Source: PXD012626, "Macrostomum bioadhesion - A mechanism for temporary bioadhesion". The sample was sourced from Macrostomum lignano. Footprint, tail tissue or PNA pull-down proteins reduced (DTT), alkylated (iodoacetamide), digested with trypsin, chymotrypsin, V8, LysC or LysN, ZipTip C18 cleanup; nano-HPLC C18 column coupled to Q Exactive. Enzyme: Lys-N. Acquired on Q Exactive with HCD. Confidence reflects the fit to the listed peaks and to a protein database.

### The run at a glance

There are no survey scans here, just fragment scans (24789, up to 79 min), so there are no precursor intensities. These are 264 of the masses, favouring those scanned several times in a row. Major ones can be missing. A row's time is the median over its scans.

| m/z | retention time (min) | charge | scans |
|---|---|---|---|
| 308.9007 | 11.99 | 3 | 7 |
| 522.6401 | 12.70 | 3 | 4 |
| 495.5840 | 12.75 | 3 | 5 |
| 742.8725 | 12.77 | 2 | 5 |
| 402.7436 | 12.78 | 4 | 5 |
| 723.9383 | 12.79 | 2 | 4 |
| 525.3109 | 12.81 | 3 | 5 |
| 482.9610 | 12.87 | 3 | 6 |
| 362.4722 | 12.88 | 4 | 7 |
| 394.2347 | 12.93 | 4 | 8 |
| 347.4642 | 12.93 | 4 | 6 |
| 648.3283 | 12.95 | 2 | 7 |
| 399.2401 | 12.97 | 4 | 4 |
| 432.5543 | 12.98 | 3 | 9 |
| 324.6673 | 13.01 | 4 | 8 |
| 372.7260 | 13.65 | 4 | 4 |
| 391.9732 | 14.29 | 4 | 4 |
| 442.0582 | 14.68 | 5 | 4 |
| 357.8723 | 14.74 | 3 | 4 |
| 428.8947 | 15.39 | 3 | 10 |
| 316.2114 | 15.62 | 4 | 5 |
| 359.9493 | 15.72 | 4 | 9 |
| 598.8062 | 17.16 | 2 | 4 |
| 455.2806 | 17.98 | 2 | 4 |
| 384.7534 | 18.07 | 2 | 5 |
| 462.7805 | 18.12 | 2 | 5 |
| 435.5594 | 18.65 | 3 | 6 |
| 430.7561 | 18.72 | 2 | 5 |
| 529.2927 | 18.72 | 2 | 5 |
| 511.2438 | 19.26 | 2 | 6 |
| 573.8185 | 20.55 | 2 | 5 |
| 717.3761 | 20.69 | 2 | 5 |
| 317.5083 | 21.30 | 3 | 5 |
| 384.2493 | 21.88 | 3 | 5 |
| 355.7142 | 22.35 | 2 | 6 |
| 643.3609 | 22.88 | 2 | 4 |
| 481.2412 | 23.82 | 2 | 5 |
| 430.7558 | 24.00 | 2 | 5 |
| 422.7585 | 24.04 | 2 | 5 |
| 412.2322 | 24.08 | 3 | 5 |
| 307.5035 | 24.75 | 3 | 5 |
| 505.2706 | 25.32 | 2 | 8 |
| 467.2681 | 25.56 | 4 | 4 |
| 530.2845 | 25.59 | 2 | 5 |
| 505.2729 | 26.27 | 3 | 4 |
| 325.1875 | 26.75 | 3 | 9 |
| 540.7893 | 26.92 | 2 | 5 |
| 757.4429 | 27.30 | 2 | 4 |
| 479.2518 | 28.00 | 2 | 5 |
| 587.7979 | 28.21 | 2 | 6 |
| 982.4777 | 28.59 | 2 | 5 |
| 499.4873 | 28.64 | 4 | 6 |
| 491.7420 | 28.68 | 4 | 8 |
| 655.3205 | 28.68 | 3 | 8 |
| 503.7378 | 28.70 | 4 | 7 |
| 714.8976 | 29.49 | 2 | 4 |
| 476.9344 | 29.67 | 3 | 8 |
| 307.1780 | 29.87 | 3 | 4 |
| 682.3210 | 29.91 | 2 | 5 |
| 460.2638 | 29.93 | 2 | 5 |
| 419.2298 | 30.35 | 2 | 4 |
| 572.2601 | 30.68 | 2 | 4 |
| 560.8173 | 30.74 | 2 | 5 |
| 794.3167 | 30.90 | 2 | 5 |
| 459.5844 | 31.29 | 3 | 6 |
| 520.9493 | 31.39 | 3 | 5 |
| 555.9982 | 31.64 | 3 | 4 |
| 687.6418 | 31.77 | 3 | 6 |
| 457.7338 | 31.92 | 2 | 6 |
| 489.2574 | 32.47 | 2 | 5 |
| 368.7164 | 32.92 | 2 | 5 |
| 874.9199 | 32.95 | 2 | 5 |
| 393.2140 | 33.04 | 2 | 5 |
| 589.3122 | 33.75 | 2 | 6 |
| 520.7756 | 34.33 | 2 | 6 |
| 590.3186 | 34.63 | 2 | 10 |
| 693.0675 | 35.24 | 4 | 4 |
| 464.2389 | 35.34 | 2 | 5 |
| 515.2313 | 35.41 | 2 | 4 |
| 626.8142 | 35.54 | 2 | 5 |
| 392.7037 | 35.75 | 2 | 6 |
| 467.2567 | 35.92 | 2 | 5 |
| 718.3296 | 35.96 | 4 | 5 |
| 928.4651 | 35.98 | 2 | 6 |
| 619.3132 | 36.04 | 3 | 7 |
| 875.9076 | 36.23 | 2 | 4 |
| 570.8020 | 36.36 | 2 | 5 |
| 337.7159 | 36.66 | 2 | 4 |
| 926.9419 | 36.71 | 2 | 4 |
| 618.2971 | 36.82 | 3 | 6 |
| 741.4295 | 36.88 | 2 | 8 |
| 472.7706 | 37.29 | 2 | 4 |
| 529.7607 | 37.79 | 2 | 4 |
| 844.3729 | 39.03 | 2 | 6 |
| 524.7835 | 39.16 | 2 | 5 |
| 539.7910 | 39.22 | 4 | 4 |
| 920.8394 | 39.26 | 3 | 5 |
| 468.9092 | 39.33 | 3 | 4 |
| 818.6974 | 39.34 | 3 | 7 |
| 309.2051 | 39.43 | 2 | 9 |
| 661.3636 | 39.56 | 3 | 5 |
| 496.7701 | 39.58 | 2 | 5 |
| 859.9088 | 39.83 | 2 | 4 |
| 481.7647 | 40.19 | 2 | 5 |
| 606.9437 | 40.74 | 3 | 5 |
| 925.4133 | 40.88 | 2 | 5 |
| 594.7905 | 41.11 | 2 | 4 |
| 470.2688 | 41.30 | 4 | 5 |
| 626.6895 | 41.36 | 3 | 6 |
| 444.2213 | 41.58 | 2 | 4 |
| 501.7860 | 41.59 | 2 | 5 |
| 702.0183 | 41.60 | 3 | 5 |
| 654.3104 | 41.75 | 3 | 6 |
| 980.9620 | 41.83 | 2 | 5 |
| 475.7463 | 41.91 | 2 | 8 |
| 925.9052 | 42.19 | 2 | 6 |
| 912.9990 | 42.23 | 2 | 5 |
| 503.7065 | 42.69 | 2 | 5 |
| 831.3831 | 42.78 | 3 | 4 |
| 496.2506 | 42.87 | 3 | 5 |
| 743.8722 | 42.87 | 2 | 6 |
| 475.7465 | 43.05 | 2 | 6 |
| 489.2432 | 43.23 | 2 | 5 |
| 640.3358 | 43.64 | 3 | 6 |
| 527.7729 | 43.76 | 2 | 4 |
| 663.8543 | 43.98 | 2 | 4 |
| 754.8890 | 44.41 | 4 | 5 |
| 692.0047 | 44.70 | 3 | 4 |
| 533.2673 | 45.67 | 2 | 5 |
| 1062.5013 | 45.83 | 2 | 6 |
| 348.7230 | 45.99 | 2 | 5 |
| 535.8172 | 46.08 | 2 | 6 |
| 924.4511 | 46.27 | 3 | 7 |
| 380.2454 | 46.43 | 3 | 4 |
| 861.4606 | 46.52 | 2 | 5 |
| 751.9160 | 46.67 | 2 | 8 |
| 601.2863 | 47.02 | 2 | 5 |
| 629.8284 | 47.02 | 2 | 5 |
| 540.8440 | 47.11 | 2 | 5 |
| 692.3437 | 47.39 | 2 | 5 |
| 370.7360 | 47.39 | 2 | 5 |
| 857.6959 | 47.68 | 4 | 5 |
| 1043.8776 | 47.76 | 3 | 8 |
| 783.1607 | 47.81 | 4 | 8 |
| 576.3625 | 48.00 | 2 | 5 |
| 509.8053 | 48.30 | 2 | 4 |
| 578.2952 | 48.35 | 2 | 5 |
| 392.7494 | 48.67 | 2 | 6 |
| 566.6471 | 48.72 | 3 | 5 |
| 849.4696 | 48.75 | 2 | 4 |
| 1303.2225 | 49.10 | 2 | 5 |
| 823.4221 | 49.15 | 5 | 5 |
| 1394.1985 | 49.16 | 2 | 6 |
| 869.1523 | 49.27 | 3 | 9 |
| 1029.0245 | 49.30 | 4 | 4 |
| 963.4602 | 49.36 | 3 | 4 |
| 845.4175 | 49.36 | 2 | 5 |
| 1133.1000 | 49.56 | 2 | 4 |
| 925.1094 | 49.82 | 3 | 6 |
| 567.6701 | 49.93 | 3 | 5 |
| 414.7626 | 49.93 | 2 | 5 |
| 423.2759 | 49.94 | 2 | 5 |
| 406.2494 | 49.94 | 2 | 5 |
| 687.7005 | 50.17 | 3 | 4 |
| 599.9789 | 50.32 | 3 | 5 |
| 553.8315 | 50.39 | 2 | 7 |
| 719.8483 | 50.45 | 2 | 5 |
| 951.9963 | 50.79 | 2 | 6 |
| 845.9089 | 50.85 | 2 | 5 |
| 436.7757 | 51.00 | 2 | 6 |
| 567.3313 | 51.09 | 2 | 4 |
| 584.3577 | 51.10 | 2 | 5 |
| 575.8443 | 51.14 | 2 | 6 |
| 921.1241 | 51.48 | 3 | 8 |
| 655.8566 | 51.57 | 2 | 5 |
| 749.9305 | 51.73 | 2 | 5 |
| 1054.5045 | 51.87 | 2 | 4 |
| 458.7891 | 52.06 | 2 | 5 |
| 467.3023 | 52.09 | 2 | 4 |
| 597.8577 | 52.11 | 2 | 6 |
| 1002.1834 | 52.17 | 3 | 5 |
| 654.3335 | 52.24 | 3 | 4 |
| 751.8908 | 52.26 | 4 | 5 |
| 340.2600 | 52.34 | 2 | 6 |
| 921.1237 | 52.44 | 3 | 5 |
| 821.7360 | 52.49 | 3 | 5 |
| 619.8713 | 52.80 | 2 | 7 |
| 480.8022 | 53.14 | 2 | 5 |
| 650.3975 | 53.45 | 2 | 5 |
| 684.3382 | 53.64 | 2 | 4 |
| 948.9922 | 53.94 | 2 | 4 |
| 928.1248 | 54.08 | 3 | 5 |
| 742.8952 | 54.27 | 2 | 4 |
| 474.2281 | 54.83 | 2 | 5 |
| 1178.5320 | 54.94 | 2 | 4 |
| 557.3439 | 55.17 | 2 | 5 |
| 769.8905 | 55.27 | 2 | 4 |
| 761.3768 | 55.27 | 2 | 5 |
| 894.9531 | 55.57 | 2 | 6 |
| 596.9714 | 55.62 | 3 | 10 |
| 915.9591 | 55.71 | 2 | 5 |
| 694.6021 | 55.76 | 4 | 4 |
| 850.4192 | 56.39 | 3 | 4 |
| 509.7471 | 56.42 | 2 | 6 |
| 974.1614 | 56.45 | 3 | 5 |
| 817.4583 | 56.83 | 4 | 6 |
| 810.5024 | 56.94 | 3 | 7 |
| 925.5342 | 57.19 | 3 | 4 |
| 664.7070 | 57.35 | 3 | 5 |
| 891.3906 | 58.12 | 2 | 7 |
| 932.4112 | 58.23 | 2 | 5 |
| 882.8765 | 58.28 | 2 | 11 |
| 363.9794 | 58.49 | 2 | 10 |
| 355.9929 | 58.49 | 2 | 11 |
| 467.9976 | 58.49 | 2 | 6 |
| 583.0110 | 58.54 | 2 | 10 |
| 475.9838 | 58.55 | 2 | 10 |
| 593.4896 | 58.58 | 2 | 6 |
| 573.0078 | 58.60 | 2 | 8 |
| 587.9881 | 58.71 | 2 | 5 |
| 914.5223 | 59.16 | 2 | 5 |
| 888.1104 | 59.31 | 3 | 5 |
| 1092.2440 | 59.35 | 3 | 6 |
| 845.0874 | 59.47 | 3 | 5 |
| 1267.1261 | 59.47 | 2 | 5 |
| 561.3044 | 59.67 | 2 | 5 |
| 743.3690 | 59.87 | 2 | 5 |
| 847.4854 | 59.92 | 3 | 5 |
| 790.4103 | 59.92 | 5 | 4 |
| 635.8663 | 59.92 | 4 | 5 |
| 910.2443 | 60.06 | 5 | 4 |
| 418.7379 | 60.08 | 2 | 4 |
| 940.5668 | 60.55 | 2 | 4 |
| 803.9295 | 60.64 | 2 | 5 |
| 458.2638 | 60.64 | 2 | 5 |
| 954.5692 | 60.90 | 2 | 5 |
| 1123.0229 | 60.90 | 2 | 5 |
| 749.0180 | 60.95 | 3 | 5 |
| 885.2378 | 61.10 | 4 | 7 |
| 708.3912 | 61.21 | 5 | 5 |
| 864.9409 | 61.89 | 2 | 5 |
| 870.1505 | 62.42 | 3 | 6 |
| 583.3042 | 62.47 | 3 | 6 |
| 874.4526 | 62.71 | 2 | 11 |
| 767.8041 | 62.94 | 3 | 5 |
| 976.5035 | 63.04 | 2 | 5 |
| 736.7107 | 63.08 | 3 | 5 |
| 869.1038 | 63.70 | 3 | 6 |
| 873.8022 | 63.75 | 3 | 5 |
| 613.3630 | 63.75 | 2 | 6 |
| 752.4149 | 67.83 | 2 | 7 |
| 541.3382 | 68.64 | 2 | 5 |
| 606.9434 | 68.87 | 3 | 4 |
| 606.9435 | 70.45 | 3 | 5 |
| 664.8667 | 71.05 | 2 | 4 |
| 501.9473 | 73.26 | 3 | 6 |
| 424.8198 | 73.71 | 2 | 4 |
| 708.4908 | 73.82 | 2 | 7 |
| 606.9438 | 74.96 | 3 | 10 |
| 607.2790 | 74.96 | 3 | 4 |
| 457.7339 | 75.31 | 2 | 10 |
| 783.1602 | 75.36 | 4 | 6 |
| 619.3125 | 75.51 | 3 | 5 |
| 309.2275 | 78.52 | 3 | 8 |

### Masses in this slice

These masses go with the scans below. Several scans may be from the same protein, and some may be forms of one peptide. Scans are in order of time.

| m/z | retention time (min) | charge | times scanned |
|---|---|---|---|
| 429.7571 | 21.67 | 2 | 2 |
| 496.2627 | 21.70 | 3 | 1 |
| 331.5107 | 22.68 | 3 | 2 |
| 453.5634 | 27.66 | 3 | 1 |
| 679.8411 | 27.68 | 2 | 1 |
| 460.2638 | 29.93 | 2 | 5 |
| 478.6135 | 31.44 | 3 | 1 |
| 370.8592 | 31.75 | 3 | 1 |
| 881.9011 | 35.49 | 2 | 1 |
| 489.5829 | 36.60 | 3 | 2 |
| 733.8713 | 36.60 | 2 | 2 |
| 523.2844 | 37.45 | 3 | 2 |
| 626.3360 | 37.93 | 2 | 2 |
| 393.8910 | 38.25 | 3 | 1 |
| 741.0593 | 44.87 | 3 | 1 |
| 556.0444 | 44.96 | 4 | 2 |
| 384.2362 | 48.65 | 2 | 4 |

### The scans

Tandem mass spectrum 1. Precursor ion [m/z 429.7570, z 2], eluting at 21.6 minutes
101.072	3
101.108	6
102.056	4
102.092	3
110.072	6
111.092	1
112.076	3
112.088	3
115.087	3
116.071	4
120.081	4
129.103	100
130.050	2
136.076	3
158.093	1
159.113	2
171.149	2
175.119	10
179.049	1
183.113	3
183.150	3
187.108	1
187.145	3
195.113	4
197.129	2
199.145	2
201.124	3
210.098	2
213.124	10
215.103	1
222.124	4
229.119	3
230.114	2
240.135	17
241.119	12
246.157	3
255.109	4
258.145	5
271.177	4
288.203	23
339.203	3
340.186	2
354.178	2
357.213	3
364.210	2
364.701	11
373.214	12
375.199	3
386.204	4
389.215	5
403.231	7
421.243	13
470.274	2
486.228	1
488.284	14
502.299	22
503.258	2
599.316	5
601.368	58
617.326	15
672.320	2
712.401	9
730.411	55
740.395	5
Peak assignments:
101.108,a1
102.056,imm(E)
112.088,imm(R-NH3)
171.149,VV-CO internal
187.108,VD-CO internal
199.145,VV internal
201.124,EV-CO internal
215.103,VD internal
229.119,EV internal
240.135,b2-H2O
241.119,b2-NH3
258.145,b2
271.177,y2-NH3
288.203,y2
339.203,b3-H2O
340.186,b3-NH3
357.213,b3
364.210,b6(2+)
386.204,y3-NH3
403.231,y3
421.243,parent-NH3(2+)
470.274,VVDR internal
502.299,y4
601.368,y5
712.401,y6-H2O
730.411,y6
Candidates:
- KEVVDRL - confident, 98%
Source protein: Reverse transcriptase domain-containing protein (A0A1I8I7C3)

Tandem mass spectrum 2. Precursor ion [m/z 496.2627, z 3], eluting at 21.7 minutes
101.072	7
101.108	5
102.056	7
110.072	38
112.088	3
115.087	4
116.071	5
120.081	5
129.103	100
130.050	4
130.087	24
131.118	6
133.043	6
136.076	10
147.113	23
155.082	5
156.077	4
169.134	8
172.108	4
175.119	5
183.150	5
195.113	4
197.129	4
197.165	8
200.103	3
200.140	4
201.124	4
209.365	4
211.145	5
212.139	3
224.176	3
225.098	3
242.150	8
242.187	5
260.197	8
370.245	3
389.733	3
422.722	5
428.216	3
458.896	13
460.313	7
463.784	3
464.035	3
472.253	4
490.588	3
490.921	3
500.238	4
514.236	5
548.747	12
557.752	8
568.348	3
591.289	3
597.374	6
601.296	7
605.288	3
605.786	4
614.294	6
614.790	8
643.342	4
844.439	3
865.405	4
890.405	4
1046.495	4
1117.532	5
Peak assignments:
101.072,imm(Q)
101.108,a1
110.072,imm(H)
129.103,y1-H2O
130.087,y1-NH3
133.043,imm(C(cam))
147.113,y1
172.108,QA-CO internal
200.103,QA internal
201.124,SL internal
212.139,b4-H2O(2+)
224.176,b2-H2O
225.098,HS internal
242.150,LQ internal
242.187,b2
260.197,y2
370.245,b3
422.722,y7(2+)
460.313,y4
490.588,parent-NH3(3+)
490.921,parent-NH3(3+) M+1
514.236,b9(2+)
548.747,b10-H2O(2+)
557.752,b10(2+)
597.374,y5
605.288,b11-H2O(2+)
605.786,b11-NH3(2+)
614.294,b11(2+)
614.790,y11-NH3(2+)
643.342,b6
844.439,y7
890.405,b8
1046.495,y9
1117.532,y10
Candidates:
- KLQASDSC[Carbamidomethyl]HSLLK - confident, 99%
Source protein: Reverse transcriptase domain-containing protein (A0A1I8I7C3)

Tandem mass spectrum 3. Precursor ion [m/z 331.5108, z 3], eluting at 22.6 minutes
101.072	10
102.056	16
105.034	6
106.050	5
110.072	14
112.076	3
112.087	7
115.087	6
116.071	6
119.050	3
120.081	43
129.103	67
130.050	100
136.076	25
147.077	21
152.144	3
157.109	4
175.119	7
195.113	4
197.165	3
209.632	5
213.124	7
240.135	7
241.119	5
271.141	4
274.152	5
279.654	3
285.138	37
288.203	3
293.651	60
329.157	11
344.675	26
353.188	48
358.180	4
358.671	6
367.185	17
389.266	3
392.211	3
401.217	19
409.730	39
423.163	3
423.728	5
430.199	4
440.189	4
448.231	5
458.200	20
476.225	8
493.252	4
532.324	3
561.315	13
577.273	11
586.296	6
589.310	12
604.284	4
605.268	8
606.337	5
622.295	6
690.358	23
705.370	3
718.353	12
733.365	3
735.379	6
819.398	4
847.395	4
Peak assignments:
101.072,imm(Q)
102.056,imm(E)
112.087,imm(R-NH3)
120.081,imm(F)
130.050,y1-NH3
147.077,y1
240.135,b2-H2O
241.119,b2-NH3
285.138,b5-NH3(2+)
293.651,b5(2+)
329.157,GDR internal
358.180,b6-H2O(2+)
358.671,b6-NH3(2+)
367.185,b6(2+)
423.728,b7(2+)
458.200,EGDR internal
476.225,GDRF internal
586.296,b5
705.370,a6
718.353,y6-NH3
733.365,b6
735.379,y6
847.395,y7-NH3
Candidates:
- KEGDRFLQ - confident, 99%
Source protein: Reverse transcriptase domain-containing protein (A0A1I8I7C3)

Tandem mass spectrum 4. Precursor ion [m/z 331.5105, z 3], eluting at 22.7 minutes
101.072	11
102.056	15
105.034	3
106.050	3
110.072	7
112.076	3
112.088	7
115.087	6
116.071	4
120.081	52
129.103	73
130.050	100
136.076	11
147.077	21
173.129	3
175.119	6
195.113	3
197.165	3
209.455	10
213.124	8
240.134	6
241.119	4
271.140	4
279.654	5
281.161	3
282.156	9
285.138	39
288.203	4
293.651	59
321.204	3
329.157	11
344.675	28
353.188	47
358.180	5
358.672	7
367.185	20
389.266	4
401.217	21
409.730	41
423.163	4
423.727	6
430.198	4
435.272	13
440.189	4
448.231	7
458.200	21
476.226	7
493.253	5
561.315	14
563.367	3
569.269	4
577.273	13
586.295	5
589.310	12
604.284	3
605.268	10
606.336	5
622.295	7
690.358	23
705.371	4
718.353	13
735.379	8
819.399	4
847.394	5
The same precursor as scan 3 and at about the same time. The peaks in common include that scan's b5, b5(2+), b6(2+), b7(2+), y1 and y6.
Peak assignments:
101.072,imm(Q)
102.056,imm(E)
112.088,imm(R-NH3)
120.081,imm(F)
130.050,y1-NH3
147.077,y1
240.134,b2-H2O
241.119,b2-NH3
285.138,b5-NH3(2+)
293.651,b5(2+)
329.157,GDR internal
358.180,b6-H2O(2+)
358.672,b6-NH3(2+)
367.185,b6(2+)
423.727,b7(2+)
430.198,b4
458.200,EGDR internal
476.226,GDRF internal
569.269,b5-NH3
586.295,b5
718.353,y6-NH3
735.379,y6
847.394,y7-NH3
Candidates:
- KEGDRFLQ - confident, 99%
Source protein: Reverse transcriptase domain-containing protein (A0A1I8I7C3)

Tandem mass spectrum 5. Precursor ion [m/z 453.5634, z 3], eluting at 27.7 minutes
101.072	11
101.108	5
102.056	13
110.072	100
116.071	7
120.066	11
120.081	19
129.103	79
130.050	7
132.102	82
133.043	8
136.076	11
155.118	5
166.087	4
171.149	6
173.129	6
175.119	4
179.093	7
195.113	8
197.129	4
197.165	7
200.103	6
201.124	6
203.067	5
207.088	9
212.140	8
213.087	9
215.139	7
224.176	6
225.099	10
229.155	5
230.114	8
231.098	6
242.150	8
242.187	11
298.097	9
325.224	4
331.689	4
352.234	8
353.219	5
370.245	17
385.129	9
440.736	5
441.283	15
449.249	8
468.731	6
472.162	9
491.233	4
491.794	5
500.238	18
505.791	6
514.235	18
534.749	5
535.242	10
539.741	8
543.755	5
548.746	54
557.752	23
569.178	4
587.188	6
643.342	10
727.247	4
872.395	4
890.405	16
Compared with scan 2, this peptide measures about 128.10 Da lighter. Recurring here: that scan's b2, b3, b6, b8, b9(2+) and b10(2+). Shifted by that mass: scan 2's y2 to 132.102 (y1 here).
Peak assignments:
101.072,imm(Q)
101.108,a1
110.072,imm(H)
132.102,y1
133.043,imm(C(cam))
173.129,SL-CO internal
200.103,QA internal
201.124,SL internal
203.067,SD internal
207.088,HS-H2O internal
212.140,b4-H2O(2+)
224.176,b2-H2O
225.099,HS internal
242.150,LQ internal
242.187,b2
298.097,C[Carbamidomethyl]H internal
352.234,b3-H2O
353.219,b3-NH3
370.245,b3
385.129,SC[Carbamidomethyl]H internal
441.283,b4
472.162,SC[Carbamidomethyl]HS internal
514.235,b9(2+)
548.746,b10-H2O(2+)
557.752,b10(2+)
643.342,b6
872.395,b8-H2O
890.405,b8
Candidates:
- KLQASDSC[Carbamidomethyl]HSLL - confident, 99%
Source protein: Reverse transcriptase domain-containing protein (A0A1I8I7C3)

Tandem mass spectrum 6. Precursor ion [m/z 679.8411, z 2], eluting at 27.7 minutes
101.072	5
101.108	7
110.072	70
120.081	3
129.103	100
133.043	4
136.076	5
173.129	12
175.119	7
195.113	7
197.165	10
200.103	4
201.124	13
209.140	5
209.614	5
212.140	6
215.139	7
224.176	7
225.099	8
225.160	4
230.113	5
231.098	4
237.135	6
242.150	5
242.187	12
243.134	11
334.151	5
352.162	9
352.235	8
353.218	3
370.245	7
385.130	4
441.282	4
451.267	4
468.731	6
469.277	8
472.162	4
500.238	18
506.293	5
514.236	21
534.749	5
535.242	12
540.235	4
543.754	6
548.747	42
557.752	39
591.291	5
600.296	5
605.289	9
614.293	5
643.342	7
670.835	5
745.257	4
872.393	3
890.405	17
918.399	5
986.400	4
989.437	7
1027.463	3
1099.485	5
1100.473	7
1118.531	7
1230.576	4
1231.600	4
The same neutral mass as scan 5, at another charge and at about the same time. The peaks in common include that scan's b2, b3, b4, b6, b8, b9(2+) and b10(2+).
Peak assignments:
101.072,imm(Q)
101.108,a1
110.072,imm(H)
133.043,imm(C(cam))
173.129,SL-CO internal
200.103,QA internal
201.124,SL internal
224.176,b2-H2O
225.099,HS internal
225.160,b2-NH3
242.150,LQ internal
242.187,b2
352.235,b3-H2O
353.218,b3-NH3
370.245,b3
385.130,SC[Carbamidomethyl]H internal
441.282,b4
451.267,y4-H2O
469.277,y4
472.162,SC[Carbamidomethyl]HS internal
514.236,b9(2+)
548.747,b10-H2O(2+)
557.752,b10(2+)
605.289,b11-H2O(2+)
614.293,b11(2+)
643.342,b6
670.835,parent-H2O(2+)
872.393,b8-H2O
890.405,b8
918.399,y8
989.437,y9
1027.463,b9
1099.485,y10-H2O
1100.473,y10-NH3
1230.576,y11
Candidates:
- KLQASDSC[Carbamidomethyl]HSLL - confident, 99%
Source protein: Reverse transcriptase domain-containing protein (A0A1I8I7C3)

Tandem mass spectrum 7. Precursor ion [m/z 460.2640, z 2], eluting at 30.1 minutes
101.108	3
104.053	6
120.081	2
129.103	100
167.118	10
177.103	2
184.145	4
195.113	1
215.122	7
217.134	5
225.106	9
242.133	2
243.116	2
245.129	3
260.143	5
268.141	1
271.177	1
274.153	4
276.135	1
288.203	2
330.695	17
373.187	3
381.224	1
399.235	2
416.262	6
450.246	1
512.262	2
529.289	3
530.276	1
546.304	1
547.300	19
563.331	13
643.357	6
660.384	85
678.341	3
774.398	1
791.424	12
Peak assignments: no assignments
Candidates: not identified

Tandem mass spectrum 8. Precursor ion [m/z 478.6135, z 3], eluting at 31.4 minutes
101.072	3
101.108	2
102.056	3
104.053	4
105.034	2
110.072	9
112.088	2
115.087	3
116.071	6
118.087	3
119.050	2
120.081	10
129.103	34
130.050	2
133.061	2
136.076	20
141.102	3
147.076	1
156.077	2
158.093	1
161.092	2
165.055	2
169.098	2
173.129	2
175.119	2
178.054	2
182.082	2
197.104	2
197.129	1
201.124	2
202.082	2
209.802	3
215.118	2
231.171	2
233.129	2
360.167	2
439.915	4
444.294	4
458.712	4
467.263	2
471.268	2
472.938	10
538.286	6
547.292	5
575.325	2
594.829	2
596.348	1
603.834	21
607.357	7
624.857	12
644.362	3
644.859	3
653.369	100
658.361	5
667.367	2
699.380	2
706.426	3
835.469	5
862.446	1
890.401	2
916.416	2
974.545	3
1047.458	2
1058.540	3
Peak assignments:
101.108,a1
102.056,imm(E)
112.088,imm(R-NH3)
118.087,y1
136.076,imm(Y)
169.098,b2-NH3
173.129,SI-CO internal
201.124,SI internal
202.082,GGS internal
231.171,y2
444.294,y4
472.938,parent-NH3(3+)
596.348,y10(2+)
607.357,y5
624.857,y11(2+)
644.362,y12-H2O(2+)
644.859,y12-NH3(2+)
653.369,y12(2+)
706.426,y6
835.469,y7
974.545,y8-NH3
Candidates:
- KGGSIREVYGRLV - confident, 99%
Source protein: Reverse transcriptase domain-containing protein (A0A1I8I7C3)

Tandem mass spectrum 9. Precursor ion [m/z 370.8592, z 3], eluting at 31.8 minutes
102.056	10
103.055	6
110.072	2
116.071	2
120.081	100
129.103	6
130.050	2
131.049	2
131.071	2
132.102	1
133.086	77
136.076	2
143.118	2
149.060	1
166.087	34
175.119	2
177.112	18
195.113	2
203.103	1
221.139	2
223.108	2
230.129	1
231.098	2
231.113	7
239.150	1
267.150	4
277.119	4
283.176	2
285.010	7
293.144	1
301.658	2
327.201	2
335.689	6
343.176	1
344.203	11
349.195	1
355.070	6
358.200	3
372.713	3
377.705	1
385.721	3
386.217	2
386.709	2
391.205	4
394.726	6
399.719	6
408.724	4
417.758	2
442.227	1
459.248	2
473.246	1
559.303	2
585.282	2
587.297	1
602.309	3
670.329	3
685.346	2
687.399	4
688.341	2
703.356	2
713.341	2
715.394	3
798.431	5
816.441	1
Peak assignments:
102.056,imm(E)
120.081,imm(F)
166.087,y1
203.103,TE-CO internal
231.098,TE internal
277.119,y2-H2O
293.144,b5-NH3(2+)
301.658,b5(2+)
349.195,b6-H2O(2+)
358.200,b6(2+)
399.719,b7-H2O(2+)
408.724,b7(2+)
473.246,b8(2+)
585.282,b5-NH3
602.309,b5
687.399,a6
715.394,b6
798.431,b7-H2O
816.441,b7
Candidates:
- KERMGLTEF - confident, 99%
Source protein: Reverse transcriptase domain-containing protein (A0A1I8I7C3)

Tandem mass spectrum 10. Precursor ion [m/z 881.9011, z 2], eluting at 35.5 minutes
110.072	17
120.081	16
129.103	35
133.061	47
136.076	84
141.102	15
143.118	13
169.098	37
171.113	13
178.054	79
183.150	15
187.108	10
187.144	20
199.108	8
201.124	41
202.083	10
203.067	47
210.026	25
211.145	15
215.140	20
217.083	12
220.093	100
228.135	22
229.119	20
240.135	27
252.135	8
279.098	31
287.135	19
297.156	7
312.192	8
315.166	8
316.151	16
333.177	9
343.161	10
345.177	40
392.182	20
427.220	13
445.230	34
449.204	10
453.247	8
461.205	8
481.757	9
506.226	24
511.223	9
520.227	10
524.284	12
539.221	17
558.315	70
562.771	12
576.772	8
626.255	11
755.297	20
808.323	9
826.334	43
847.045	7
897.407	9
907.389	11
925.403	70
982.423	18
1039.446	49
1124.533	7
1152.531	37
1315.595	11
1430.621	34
Peak assignments:
110.072,imm(H)
133.061,y1
136.076,imm(Y)
143.118,AV-CO internal
171.113,AV internal
201.124,IS internal
202.083,y2-H2O
203.067,y2-NH3
217.083,SE internal
220.093,y2
228.135,AVG internal
229.119,DI internal
279.098,YD internal
315.166,y3-H2O
316.151,y3-NH3
333.177,y3
392.182,LYD internal
449.204,GLYD internal
511.223,b12-H2O(2+)
520.227,b12(2+)
539.221,b6
576.772,b13(2+)
626.255,b7
755.297,b8
808.323,b9-H2O
826.334,b9
897.407,a10
907.389,b10-H2O
925.403,b10
982.423,b11
1039.446,b12
1124.533,a13
1152.531,b13
1315.595,b14
1430.621,b15
Candidates:
- GSAGEHSEAVGGLYDISN - confident, 99%
Source protein: Reverse transcriptase domain-containing protein (A0A1I8I7C3)

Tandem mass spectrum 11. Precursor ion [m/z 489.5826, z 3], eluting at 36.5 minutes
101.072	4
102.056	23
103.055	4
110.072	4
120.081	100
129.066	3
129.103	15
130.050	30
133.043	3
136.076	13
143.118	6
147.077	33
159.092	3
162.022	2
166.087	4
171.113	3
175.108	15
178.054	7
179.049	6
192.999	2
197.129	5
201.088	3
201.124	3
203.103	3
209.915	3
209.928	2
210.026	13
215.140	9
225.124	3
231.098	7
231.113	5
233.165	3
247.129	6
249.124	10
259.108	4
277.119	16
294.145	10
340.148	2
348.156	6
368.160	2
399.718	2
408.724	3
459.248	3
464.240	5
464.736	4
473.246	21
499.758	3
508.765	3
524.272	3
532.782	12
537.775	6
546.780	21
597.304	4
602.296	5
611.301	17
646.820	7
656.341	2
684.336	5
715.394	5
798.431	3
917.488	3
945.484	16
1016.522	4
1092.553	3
Against scan 9, the neutral mass is about 356.17 Da heavier. Recurring here: that scan's b6, b7(2+) and b8(2+).
Peak assignments:
102.056,imm(E)
120.081,imm(F)
143.118,GL-CO internal
171.113,GL internal
175.108,y2
197.129,LT-H2O internal
201.088,EA internal
203.103,TE-CO internal
215.140,LT internal
231.098,TE internal
249.124,EF-CO internal
259.108,EF-H2O internal
277.119,EF internal
348.156,FEA internal
399.718,b7-H2O(2+)
408.724,b7(2+)
464.240,b8-H2O(2+)
464.736,b8-NH3(2+)
473.246,b8(2+)
537.775,b9-H2O(2+)
546.780,b9(2+)
611.301,b10(2+)
646.820,b11(2+)
715.394,b6
798.431,b7-H2O
917.488,a8
945.484,b8
1092.553,b9
Candidates:
- KERMGLTEFEAVG - confident, 99%
Source protein: Reverse transcriptase domain-containing protein (A0A1I8I7C3)

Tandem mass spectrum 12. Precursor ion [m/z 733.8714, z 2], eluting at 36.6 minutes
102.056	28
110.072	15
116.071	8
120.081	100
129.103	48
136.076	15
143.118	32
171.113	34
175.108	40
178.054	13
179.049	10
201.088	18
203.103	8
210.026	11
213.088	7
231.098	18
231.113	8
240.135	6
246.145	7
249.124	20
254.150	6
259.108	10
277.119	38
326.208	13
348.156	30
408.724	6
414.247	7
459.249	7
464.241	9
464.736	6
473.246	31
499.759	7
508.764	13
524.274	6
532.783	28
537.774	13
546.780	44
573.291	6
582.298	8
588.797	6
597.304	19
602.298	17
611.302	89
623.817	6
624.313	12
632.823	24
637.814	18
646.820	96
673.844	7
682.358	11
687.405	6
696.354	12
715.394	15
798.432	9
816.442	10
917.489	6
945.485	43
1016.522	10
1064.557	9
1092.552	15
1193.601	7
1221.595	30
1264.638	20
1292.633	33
The same neutral mass as scan 11, at another charge and at about the same time. Recurring here: scan 11's b7(2+), b8, b8(2+), b9, b9(2+), b10(2+), b11(2+) and y2.
Peak assignments:
102.056,imm(E)
120.081,imm(F)
143.118,GL-CO internal
171.113,GL internal
175.108,y2
201.088,EA internal
203.103,TE-CO internal
213.088,TE-H2O internal
231.098,TE internal
240.135,b2-H2O
246.145,y3
249.124,EF-CO internal
259.108,EF-H2O internal
277.119,EF internal
348.156,FEA internal
408.724,b7(2+)
414.247,b3
464.241,b8-H2O(2+)
464.736,b8-NH3(2+)
473.246,b8(2+)
537.774,b9-H2O(2+)
546.780,b9(2+)
611.302,b10(2+)
637.814,b11-H2O(2+)
646.820,b11(2+)
696.354,b12(2+)
715.394,b6
798.432,b7-H2O
816.442,b7
917.489,a8
945.485,b8
1064.557,a9
1092.552,b9
1193.601,a10
1221.595,b10
1264.638,a11
1292.633,b11
Candidates:
- KERMGLTEFEAVG - confident, 99%
Source protein: Reverse transcriptase domain-containing protein (A0A1I8I7C3)

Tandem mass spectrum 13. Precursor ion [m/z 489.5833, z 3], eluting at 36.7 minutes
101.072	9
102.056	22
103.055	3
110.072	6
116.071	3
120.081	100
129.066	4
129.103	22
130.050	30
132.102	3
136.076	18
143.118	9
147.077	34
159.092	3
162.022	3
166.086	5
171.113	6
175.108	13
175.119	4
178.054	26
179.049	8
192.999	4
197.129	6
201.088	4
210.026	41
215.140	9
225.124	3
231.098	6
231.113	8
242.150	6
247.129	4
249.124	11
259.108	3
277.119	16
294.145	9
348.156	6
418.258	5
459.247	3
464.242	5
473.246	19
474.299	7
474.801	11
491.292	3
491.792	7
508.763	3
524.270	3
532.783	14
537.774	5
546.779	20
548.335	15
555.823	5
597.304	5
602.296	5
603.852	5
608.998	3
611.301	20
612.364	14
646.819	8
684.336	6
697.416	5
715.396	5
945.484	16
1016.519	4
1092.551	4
Same neutral mass as scan 12, in a different charge state and at about the same time. The peaks in common include scan 12's b6, b8, b8(2+), b9, b9(2+), b10(2+), b11(2+) and y2.
Peak assignments:
102.056,imm(E)
120.081,imm(F)
175.108,y2
348.156,FEA internal
464.242,b8-H2O(2+)
473.246,b8(2+)
537.774,b9-H2O(2+)
546.779,b9(2+)
611.301,b10(2+)
646.819,b11(2+)
715.396,b6
945.484,b8
1092.551,b9
Candidates:
- KERMGLTEFEAVG - confident, 99%
Source protein: Reverse transcriptase domain-containing protein (A0A1I8I7C3)

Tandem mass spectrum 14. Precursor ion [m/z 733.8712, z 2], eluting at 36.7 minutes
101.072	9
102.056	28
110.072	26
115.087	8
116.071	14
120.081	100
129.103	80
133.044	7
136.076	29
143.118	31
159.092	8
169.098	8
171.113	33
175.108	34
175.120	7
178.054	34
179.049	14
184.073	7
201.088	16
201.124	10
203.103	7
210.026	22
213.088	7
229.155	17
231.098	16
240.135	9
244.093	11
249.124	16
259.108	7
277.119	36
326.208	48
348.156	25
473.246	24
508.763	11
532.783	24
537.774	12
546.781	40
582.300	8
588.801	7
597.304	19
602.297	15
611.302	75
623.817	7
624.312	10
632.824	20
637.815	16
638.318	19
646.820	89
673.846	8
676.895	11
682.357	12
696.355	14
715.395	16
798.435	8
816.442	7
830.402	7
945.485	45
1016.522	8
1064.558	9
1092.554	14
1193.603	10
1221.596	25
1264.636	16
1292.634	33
The same neutral mass as scan 13, in a different charge state and at about the same time. Shared peaks include scan 13's b6, b8, b8(2+), b9, b9(2+), b10(2+), b11(2+) and y2.
Peak assignments:
102.056,imm(E)
120.081,imm(F)
143.118,GL-CO internal
171.113,GL internal
175.108,y2
201.088,EA internal
203.103,TE-CO internal
213.088,TE-H2O internal
231.098,TE internal
240.135,b2-H2O
249.124,EF-CO internal
259.108,EF-H2O internal
277.119,EF internal
348.156,FEA internal
473.246,b8(2+)
537.774,b9-H2O(2+)
546.781,b9(2+)
611.302,b10(2+)
637.815,b11-H2O(2+)
638.318,b11-H2O(2+) M+1
646.820,b11(2+)
696.355,b12(2+)
715.395,b6
798.435,b7-H2O
816.442,b7
945.485,b8
1064.558,a9
1092.554,b9
1193.603,a10
1221.596,b10
1264.636,a11
1292.634,b11
Candidates:
- KERMGLTEFEAVG - confident, 99%
Source protein: Reverse transcriptase domain-containing protein (A0A1I8I7C3)

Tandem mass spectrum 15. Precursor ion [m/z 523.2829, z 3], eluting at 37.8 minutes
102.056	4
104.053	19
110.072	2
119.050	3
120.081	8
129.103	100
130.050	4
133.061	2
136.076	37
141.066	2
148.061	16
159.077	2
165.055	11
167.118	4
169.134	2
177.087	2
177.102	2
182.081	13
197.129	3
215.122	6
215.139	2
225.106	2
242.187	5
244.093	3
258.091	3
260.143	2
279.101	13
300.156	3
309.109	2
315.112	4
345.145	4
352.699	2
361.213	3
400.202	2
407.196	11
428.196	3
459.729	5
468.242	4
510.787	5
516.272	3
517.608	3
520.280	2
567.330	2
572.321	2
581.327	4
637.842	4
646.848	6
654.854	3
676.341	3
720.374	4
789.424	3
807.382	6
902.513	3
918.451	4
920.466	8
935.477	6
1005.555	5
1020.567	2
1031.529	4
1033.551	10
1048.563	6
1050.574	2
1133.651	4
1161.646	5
Peak assignments:
102.056,imm(E)
104.053,imm(M)
130.050,y1-H2O
136.076,imm(Y)
148.061,y1
260.143,b2
279.101,y2
300.156,IGE internal
407.196,y3
459.729,b8-NH3(2+)
468.242,b8(2+)
516.272,b9-NH3(2+)
517.608,parent-NH3(3+)
520.280,y4
572.321,b10-H2O(2+)
581.327,b10(2+)
654.854,y11(2+)
720.374,y12(2+)
918.451,b8-NH3
935.477,b8
1020.567,a9
1031.529,b9-NH3
1048.563,b9
1133.651,a10
1161.646,b10
Candidates:
- KMYRGIGELIKME - confident, 98%
Source protein: Reverse transcriptase domain-containing protein (A0A1I8I7C3)

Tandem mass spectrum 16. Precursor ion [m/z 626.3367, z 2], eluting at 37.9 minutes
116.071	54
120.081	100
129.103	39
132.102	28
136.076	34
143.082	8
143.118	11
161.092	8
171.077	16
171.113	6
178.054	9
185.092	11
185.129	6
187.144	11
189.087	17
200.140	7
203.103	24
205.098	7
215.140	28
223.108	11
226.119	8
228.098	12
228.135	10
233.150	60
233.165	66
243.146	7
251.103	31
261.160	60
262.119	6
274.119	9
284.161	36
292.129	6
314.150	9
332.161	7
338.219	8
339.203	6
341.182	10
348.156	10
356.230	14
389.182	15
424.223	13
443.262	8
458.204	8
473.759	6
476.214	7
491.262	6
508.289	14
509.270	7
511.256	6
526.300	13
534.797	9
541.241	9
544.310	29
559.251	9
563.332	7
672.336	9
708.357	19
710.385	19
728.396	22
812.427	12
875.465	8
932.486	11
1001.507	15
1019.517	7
Peak assignments:
120.081,imm(F)
132.102,y1
215.140,y2-H2O
226.119,b2-NH3
233.150,y2
243.146,b2
274.119,SFG-H2O internal
292.129,SFG internal
314.150,PSF-H2O internal
332.161,PSF internal
338.219,b3-H2O
339.203,b3-NH3
356.230,b3
389.182,PSFG internal
443.262,b4
476.214,PSFGS internal
526.300,b5-H2O
544.310,b5
708.357,y7
710.385,b7-H2O
728.396,b7
875.465,b8
932.486,b9
1001.507,b10-H2O
1019.517,b10
Candidates:
- KNLSTPSFGSTL - confident, 99%
Source protein: Reverse transcriptase domain-containing protein (A0A1I8I7C3)

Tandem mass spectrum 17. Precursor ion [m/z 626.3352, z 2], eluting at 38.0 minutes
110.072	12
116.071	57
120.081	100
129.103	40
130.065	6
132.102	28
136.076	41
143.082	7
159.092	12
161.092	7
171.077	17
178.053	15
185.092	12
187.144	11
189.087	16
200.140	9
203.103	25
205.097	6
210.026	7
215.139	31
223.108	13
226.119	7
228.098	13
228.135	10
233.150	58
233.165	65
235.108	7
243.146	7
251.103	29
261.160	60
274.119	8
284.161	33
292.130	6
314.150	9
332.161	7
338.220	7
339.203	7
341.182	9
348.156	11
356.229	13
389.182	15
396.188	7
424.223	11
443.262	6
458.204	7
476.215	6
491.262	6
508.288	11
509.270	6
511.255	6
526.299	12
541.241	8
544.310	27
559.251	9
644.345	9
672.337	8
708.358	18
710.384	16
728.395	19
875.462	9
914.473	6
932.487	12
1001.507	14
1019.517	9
The same precursor as scan 16 and at about the same time. Shared peaks include scan 16's b5, b7, b8, b9, b10, y1, y2 and y7.
Peak assignments:
120.081,imm(F)
132.102,y1
215.139,y2-H2O
226.119,b2-NH3
233.150,y2
243.146,b2
274.119,SFG-H2O internal
292.130,SFG internal
314.150,PSF-H2O internal
332.161,PSF internal
338.220,b3-H2O
339.203,b3-NH3
356.229,b3
389.182,PSFG internal
443.262,b4
476.215,PSFGS internal
526.299,b5-H2O
544.310,b5
708.358,y7
710.384,b7-H2O
728.395,b7
875.462,b8
914.473,b9-H2O
932.487,b9
1001.507,b10-H2O
1019.517,b10
Candidates:
- KNLSTPSFGSTL - confident, 99%
Source protein: Reverse transcriptase domain-containing protein (A0A1I8I7C3)

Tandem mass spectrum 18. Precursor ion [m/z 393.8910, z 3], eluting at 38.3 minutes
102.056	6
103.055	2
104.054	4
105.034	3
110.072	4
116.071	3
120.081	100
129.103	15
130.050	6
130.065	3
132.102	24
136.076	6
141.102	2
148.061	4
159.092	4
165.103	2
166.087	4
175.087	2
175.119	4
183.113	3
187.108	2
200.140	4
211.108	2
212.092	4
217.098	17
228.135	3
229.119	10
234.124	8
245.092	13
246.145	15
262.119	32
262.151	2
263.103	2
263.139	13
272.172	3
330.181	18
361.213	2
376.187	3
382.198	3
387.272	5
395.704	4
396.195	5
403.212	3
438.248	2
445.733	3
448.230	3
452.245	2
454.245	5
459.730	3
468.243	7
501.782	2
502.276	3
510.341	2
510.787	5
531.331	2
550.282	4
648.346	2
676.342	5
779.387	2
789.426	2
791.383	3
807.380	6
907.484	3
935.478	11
Compared with scan 15, this peptide measures about 388.18 Da lighter. Recurring here: scan 15's b8 and b8(2+). Shifted by that mass: that scan's y4 to 132.102 (y1 here).
Peak assignments:
102.056,imm(E)
104.054,imm(M)
132.102,y1
136.076,imm(Y)
452.245,y8-NH3(2+)
459.730,b8-NH3(2+)
468.243,b8(2+)
907.484,a8
935.478,b8
Candidates:
- KMYRGIGELI - possible, 60%
- something unlisted - possible, 40%
Source protein: Reverse transcriptase domain-containing protein (A0A1I8I7C3), if the peptide is right

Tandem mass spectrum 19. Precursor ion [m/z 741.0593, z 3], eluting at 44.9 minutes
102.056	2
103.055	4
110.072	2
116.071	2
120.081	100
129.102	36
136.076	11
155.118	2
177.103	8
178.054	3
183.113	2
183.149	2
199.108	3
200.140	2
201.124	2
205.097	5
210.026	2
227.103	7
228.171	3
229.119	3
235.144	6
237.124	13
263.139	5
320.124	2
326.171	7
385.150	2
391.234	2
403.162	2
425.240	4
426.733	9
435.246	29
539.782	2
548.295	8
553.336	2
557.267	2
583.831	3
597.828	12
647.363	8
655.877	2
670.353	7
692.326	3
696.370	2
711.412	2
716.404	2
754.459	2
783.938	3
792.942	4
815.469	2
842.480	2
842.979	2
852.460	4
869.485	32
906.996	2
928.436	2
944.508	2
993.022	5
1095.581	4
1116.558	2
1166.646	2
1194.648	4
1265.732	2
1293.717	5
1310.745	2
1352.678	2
Peak assignments:
102.056,imm(E)
120.081,imm(F)
136.076,imm(Y)
177.103,GF-CO internal
183.113,b2-NH3
199.108,PE-CO internal
200.140,b2
201.124,EV-CO internal
205.097,GF internal
227.103,PE internal
228.171,VK internal
229.119,EV internal
235.144,YV-CO internal
237.124,y2
263.139,YV internal
320.124,DGF internal
326.171,PEV internal
391.234,VKY internal
425.240,b4-NH3
426.733,b8-NH3(2+)
435.246,b8(2+)
539.782,b10-NH3(2+)
548.295,b10(2+)
553.336,PEVVK internal
597.828,b11(2+)
647.363,b12(2+)
711.412,b13(2+)
754.459,b7
783.938,b14-H2O(2+)
792.942,b14(2+)
842.480,b15(2+)
842.979,b15(2+) M+1
852.460,b8-NH3
869.485,b8
906.996,b16(2+)
928.436,y8
993.022,b18(2+)
1095.581,b10
1194.648,b11
1293.717,b12
1352.678,y12
Candidates:
- KALERGVDPEVVKYVEDGFA - confident, 99%
Source protein: Reverse transcriptase domain-containing protein (A0A1I8I7C3)

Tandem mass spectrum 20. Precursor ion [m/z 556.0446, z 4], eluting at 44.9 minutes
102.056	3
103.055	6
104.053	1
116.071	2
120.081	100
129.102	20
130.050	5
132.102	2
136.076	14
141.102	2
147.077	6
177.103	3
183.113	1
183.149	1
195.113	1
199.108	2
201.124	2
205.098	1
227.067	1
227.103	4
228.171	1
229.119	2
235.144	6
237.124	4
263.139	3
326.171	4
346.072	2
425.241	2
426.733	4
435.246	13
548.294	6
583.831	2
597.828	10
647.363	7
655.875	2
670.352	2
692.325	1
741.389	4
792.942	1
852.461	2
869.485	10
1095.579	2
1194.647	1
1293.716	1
The same neutral mass as scan 19, in a different charge state and at about the same time. Recurring here: that scan's b10, b10(2+), b11, b11(2+), b12, b12(2+), b14(2+) and y2.
Peak assignments:
102.056,imm(E)
120.081,imm(F)
136.076,imm(Y)
177.103,GF-CO internal
183.113,b2-NH3
199.108,PE-CO internal
201.124,EV-CO internal
205.098,GF internal
227.103,PE internal
228.171,VK internal
229.119,EV internal
235.144,YV-CO internal
237.124,y2
263.139,YV internal
326.171,PEV internal
425.241,b4-NH3
426.733,b8-NH3(2+)
435.246,b8(2+)
548.294,b10(2+)
597.828,b11(2+)
647.363,b12(2+)
792.942,b14(2+)
852.461,b8-NH3
869.485,b8
1095.579,b10
1194.647,b11
1293.716,b12
Candidates:
- KALERGVDPEVVKYVEDGFA - probable, 90%
Source protein: Reverse transcriptase domain-containing protein (A0A1I8I7C3)

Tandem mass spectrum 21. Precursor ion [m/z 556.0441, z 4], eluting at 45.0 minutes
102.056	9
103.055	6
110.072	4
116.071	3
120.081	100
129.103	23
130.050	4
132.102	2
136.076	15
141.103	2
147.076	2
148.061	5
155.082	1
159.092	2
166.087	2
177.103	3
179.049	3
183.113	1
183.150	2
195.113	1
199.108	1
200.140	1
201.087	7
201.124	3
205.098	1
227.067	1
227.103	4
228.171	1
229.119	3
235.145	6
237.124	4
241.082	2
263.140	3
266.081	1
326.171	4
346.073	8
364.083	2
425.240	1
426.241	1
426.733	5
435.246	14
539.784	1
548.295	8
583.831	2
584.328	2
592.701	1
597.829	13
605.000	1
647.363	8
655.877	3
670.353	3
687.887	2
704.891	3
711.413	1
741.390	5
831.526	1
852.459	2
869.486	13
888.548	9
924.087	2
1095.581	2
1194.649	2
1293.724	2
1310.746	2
The same precursor as scan 20 and at about the same time. Recurring here: that scan's b8(2+), b10, b10(2+), b11, b11(2+), b12, b12(2+) and y2.
Peak assignments:
102.056,imm(E)
120.081,imm(F)
136.076,imm(Y)
177.103,GF-CO internal
183.113,b2-NH3
199.108,PE-CO internal
200.140,b2
201.124,EV-CO internal
205.098,GF internal
227.103,PE internal
228.171,VK internal
229.119,EV internal
235.145,YV-CO internal
237.124,y2
263.140,YV internal
326.171,PEV internal
425.240,b4-NH3
426.241,b8-H2O(2+)
426.733,b8-NH3(2+)
435.246,b8(2+)
539.784,b10-NH3(2+)
548.295,b10(2+)
597.829,b11(2+)
605.000,b16(3+)
647.363,b12(2+)
711.413,b13(2+)
852.459,b8-NH3
869.486,b8
1095.581,b10
1194.649,b11
1293.724,b12
Candidates:
- KALERGVDPEVVKYVEDGFA - probable, 90%
Source protein: Reverse transcriptase domain-containing protein (A0A1I8I7C3)

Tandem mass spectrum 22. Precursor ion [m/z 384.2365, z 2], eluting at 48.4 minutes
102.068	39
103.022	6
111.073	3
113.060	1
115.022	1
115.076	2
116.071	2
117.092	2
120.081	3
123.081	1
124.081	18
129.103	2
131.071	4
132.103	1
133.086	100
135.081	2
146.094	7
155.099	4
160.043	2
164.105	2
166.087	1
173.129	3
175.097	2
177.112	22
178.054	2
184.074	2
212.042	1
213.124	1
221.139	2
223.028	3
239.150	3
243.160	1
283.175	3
Peak assignments: no assignments
Candidates: no confident match

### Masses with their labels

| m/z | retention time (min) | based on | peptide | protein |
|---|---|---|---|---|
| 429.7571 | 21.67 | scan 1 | KEVVDRL | Reverse transcriptase domain-containing protein (A0A1I8I7C3) |
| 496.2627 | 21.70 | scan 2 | KLQASDSC[Carbamidomethyl]HSLLK | Reverse transcriptase domain-containing protein (A0A1I8I7C3) |
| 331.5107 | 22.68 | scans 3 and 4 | KEGDRFLQ | Reverse transcriptase domain-containing protein (A0A1I8I7C3) |
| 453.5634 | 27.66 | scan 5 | KLQASDSC[Carbamidomethyl]HSLL | Reverse transcriptase domain-containing protein (A0A1I8I7C3) |
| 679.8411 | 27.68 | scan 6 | KLQASDSC[Carbamidomethyl]HSLL | Reverse transcriptase domain-containing protein (A0A1I8I7C3) |
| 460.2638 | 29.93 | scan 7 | unlabelled | - |
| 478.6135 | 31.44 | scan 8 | KGGSIREVYGRLV | Reverse transcriptase domain-containing protein (A0A1I8I7C3) |
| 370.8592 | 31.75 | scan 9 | KERMGLTEF | Reverse transcriptase domain-containing protein (A0A1I8I7C3) |
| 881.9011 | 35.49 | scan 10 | GSAGEHSEAVGGLYDISN | Reverse transcriptase domain-containing protein (A0A1I8I7C3) |
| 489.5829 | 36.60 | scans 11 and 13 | KERMGLTEFEAVG | Reverse transcriptase domain-containing protein (A0A1I8I7C3) |
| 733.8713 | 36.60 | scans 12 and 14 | KERMGLTEFEAVG | Reverse transcriptase domain-containing protein (A0A1I8I7C3) |
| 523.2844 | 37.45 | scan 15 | KMYRGIGELIKME | Reverse transcriptase domain-containing protein (A0A1I8I7C3) |
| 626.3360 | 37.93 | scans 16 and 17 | KNLSTPSFGSTL | Reverse transcriptase domain-containing protein (A0A1I8I7C3) |
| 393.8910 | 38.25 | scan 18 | KMYRGIGELI (uncertain) | Reverse transcriptase domain-containing protein (A0A1I8I7C3), if the peptide is right |
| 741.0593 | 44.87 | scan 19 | KALERGVDPEVVKYVEDGFA | Reverse transcriptase domain-containing protein (A0A1I8I7C3) |
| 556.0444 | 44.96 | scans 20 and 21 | KALERGVDPEVVKYVEDGFA | Reverse transcriptase domain-containing protein (A0A1I8I7C3) |
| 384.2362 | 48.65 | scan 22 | likely an ethoxylated polymer, one of a series 44.026 Da apart in neutral mass | - |

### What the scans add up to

- Scans 1, 2, 3, 4, 5, 6, 8, 9, 10, 11, 12, 13, 14, 15, 16, 17, 19, 20 and 21: 11 peptides of Reverse transcriptase domain-containing protein (A0A1I8I7C3). These scans cover residues 817-824, 863-875, 939-1015 and 1020-1038 of its 2047 residues. Scan 18 may belong here too.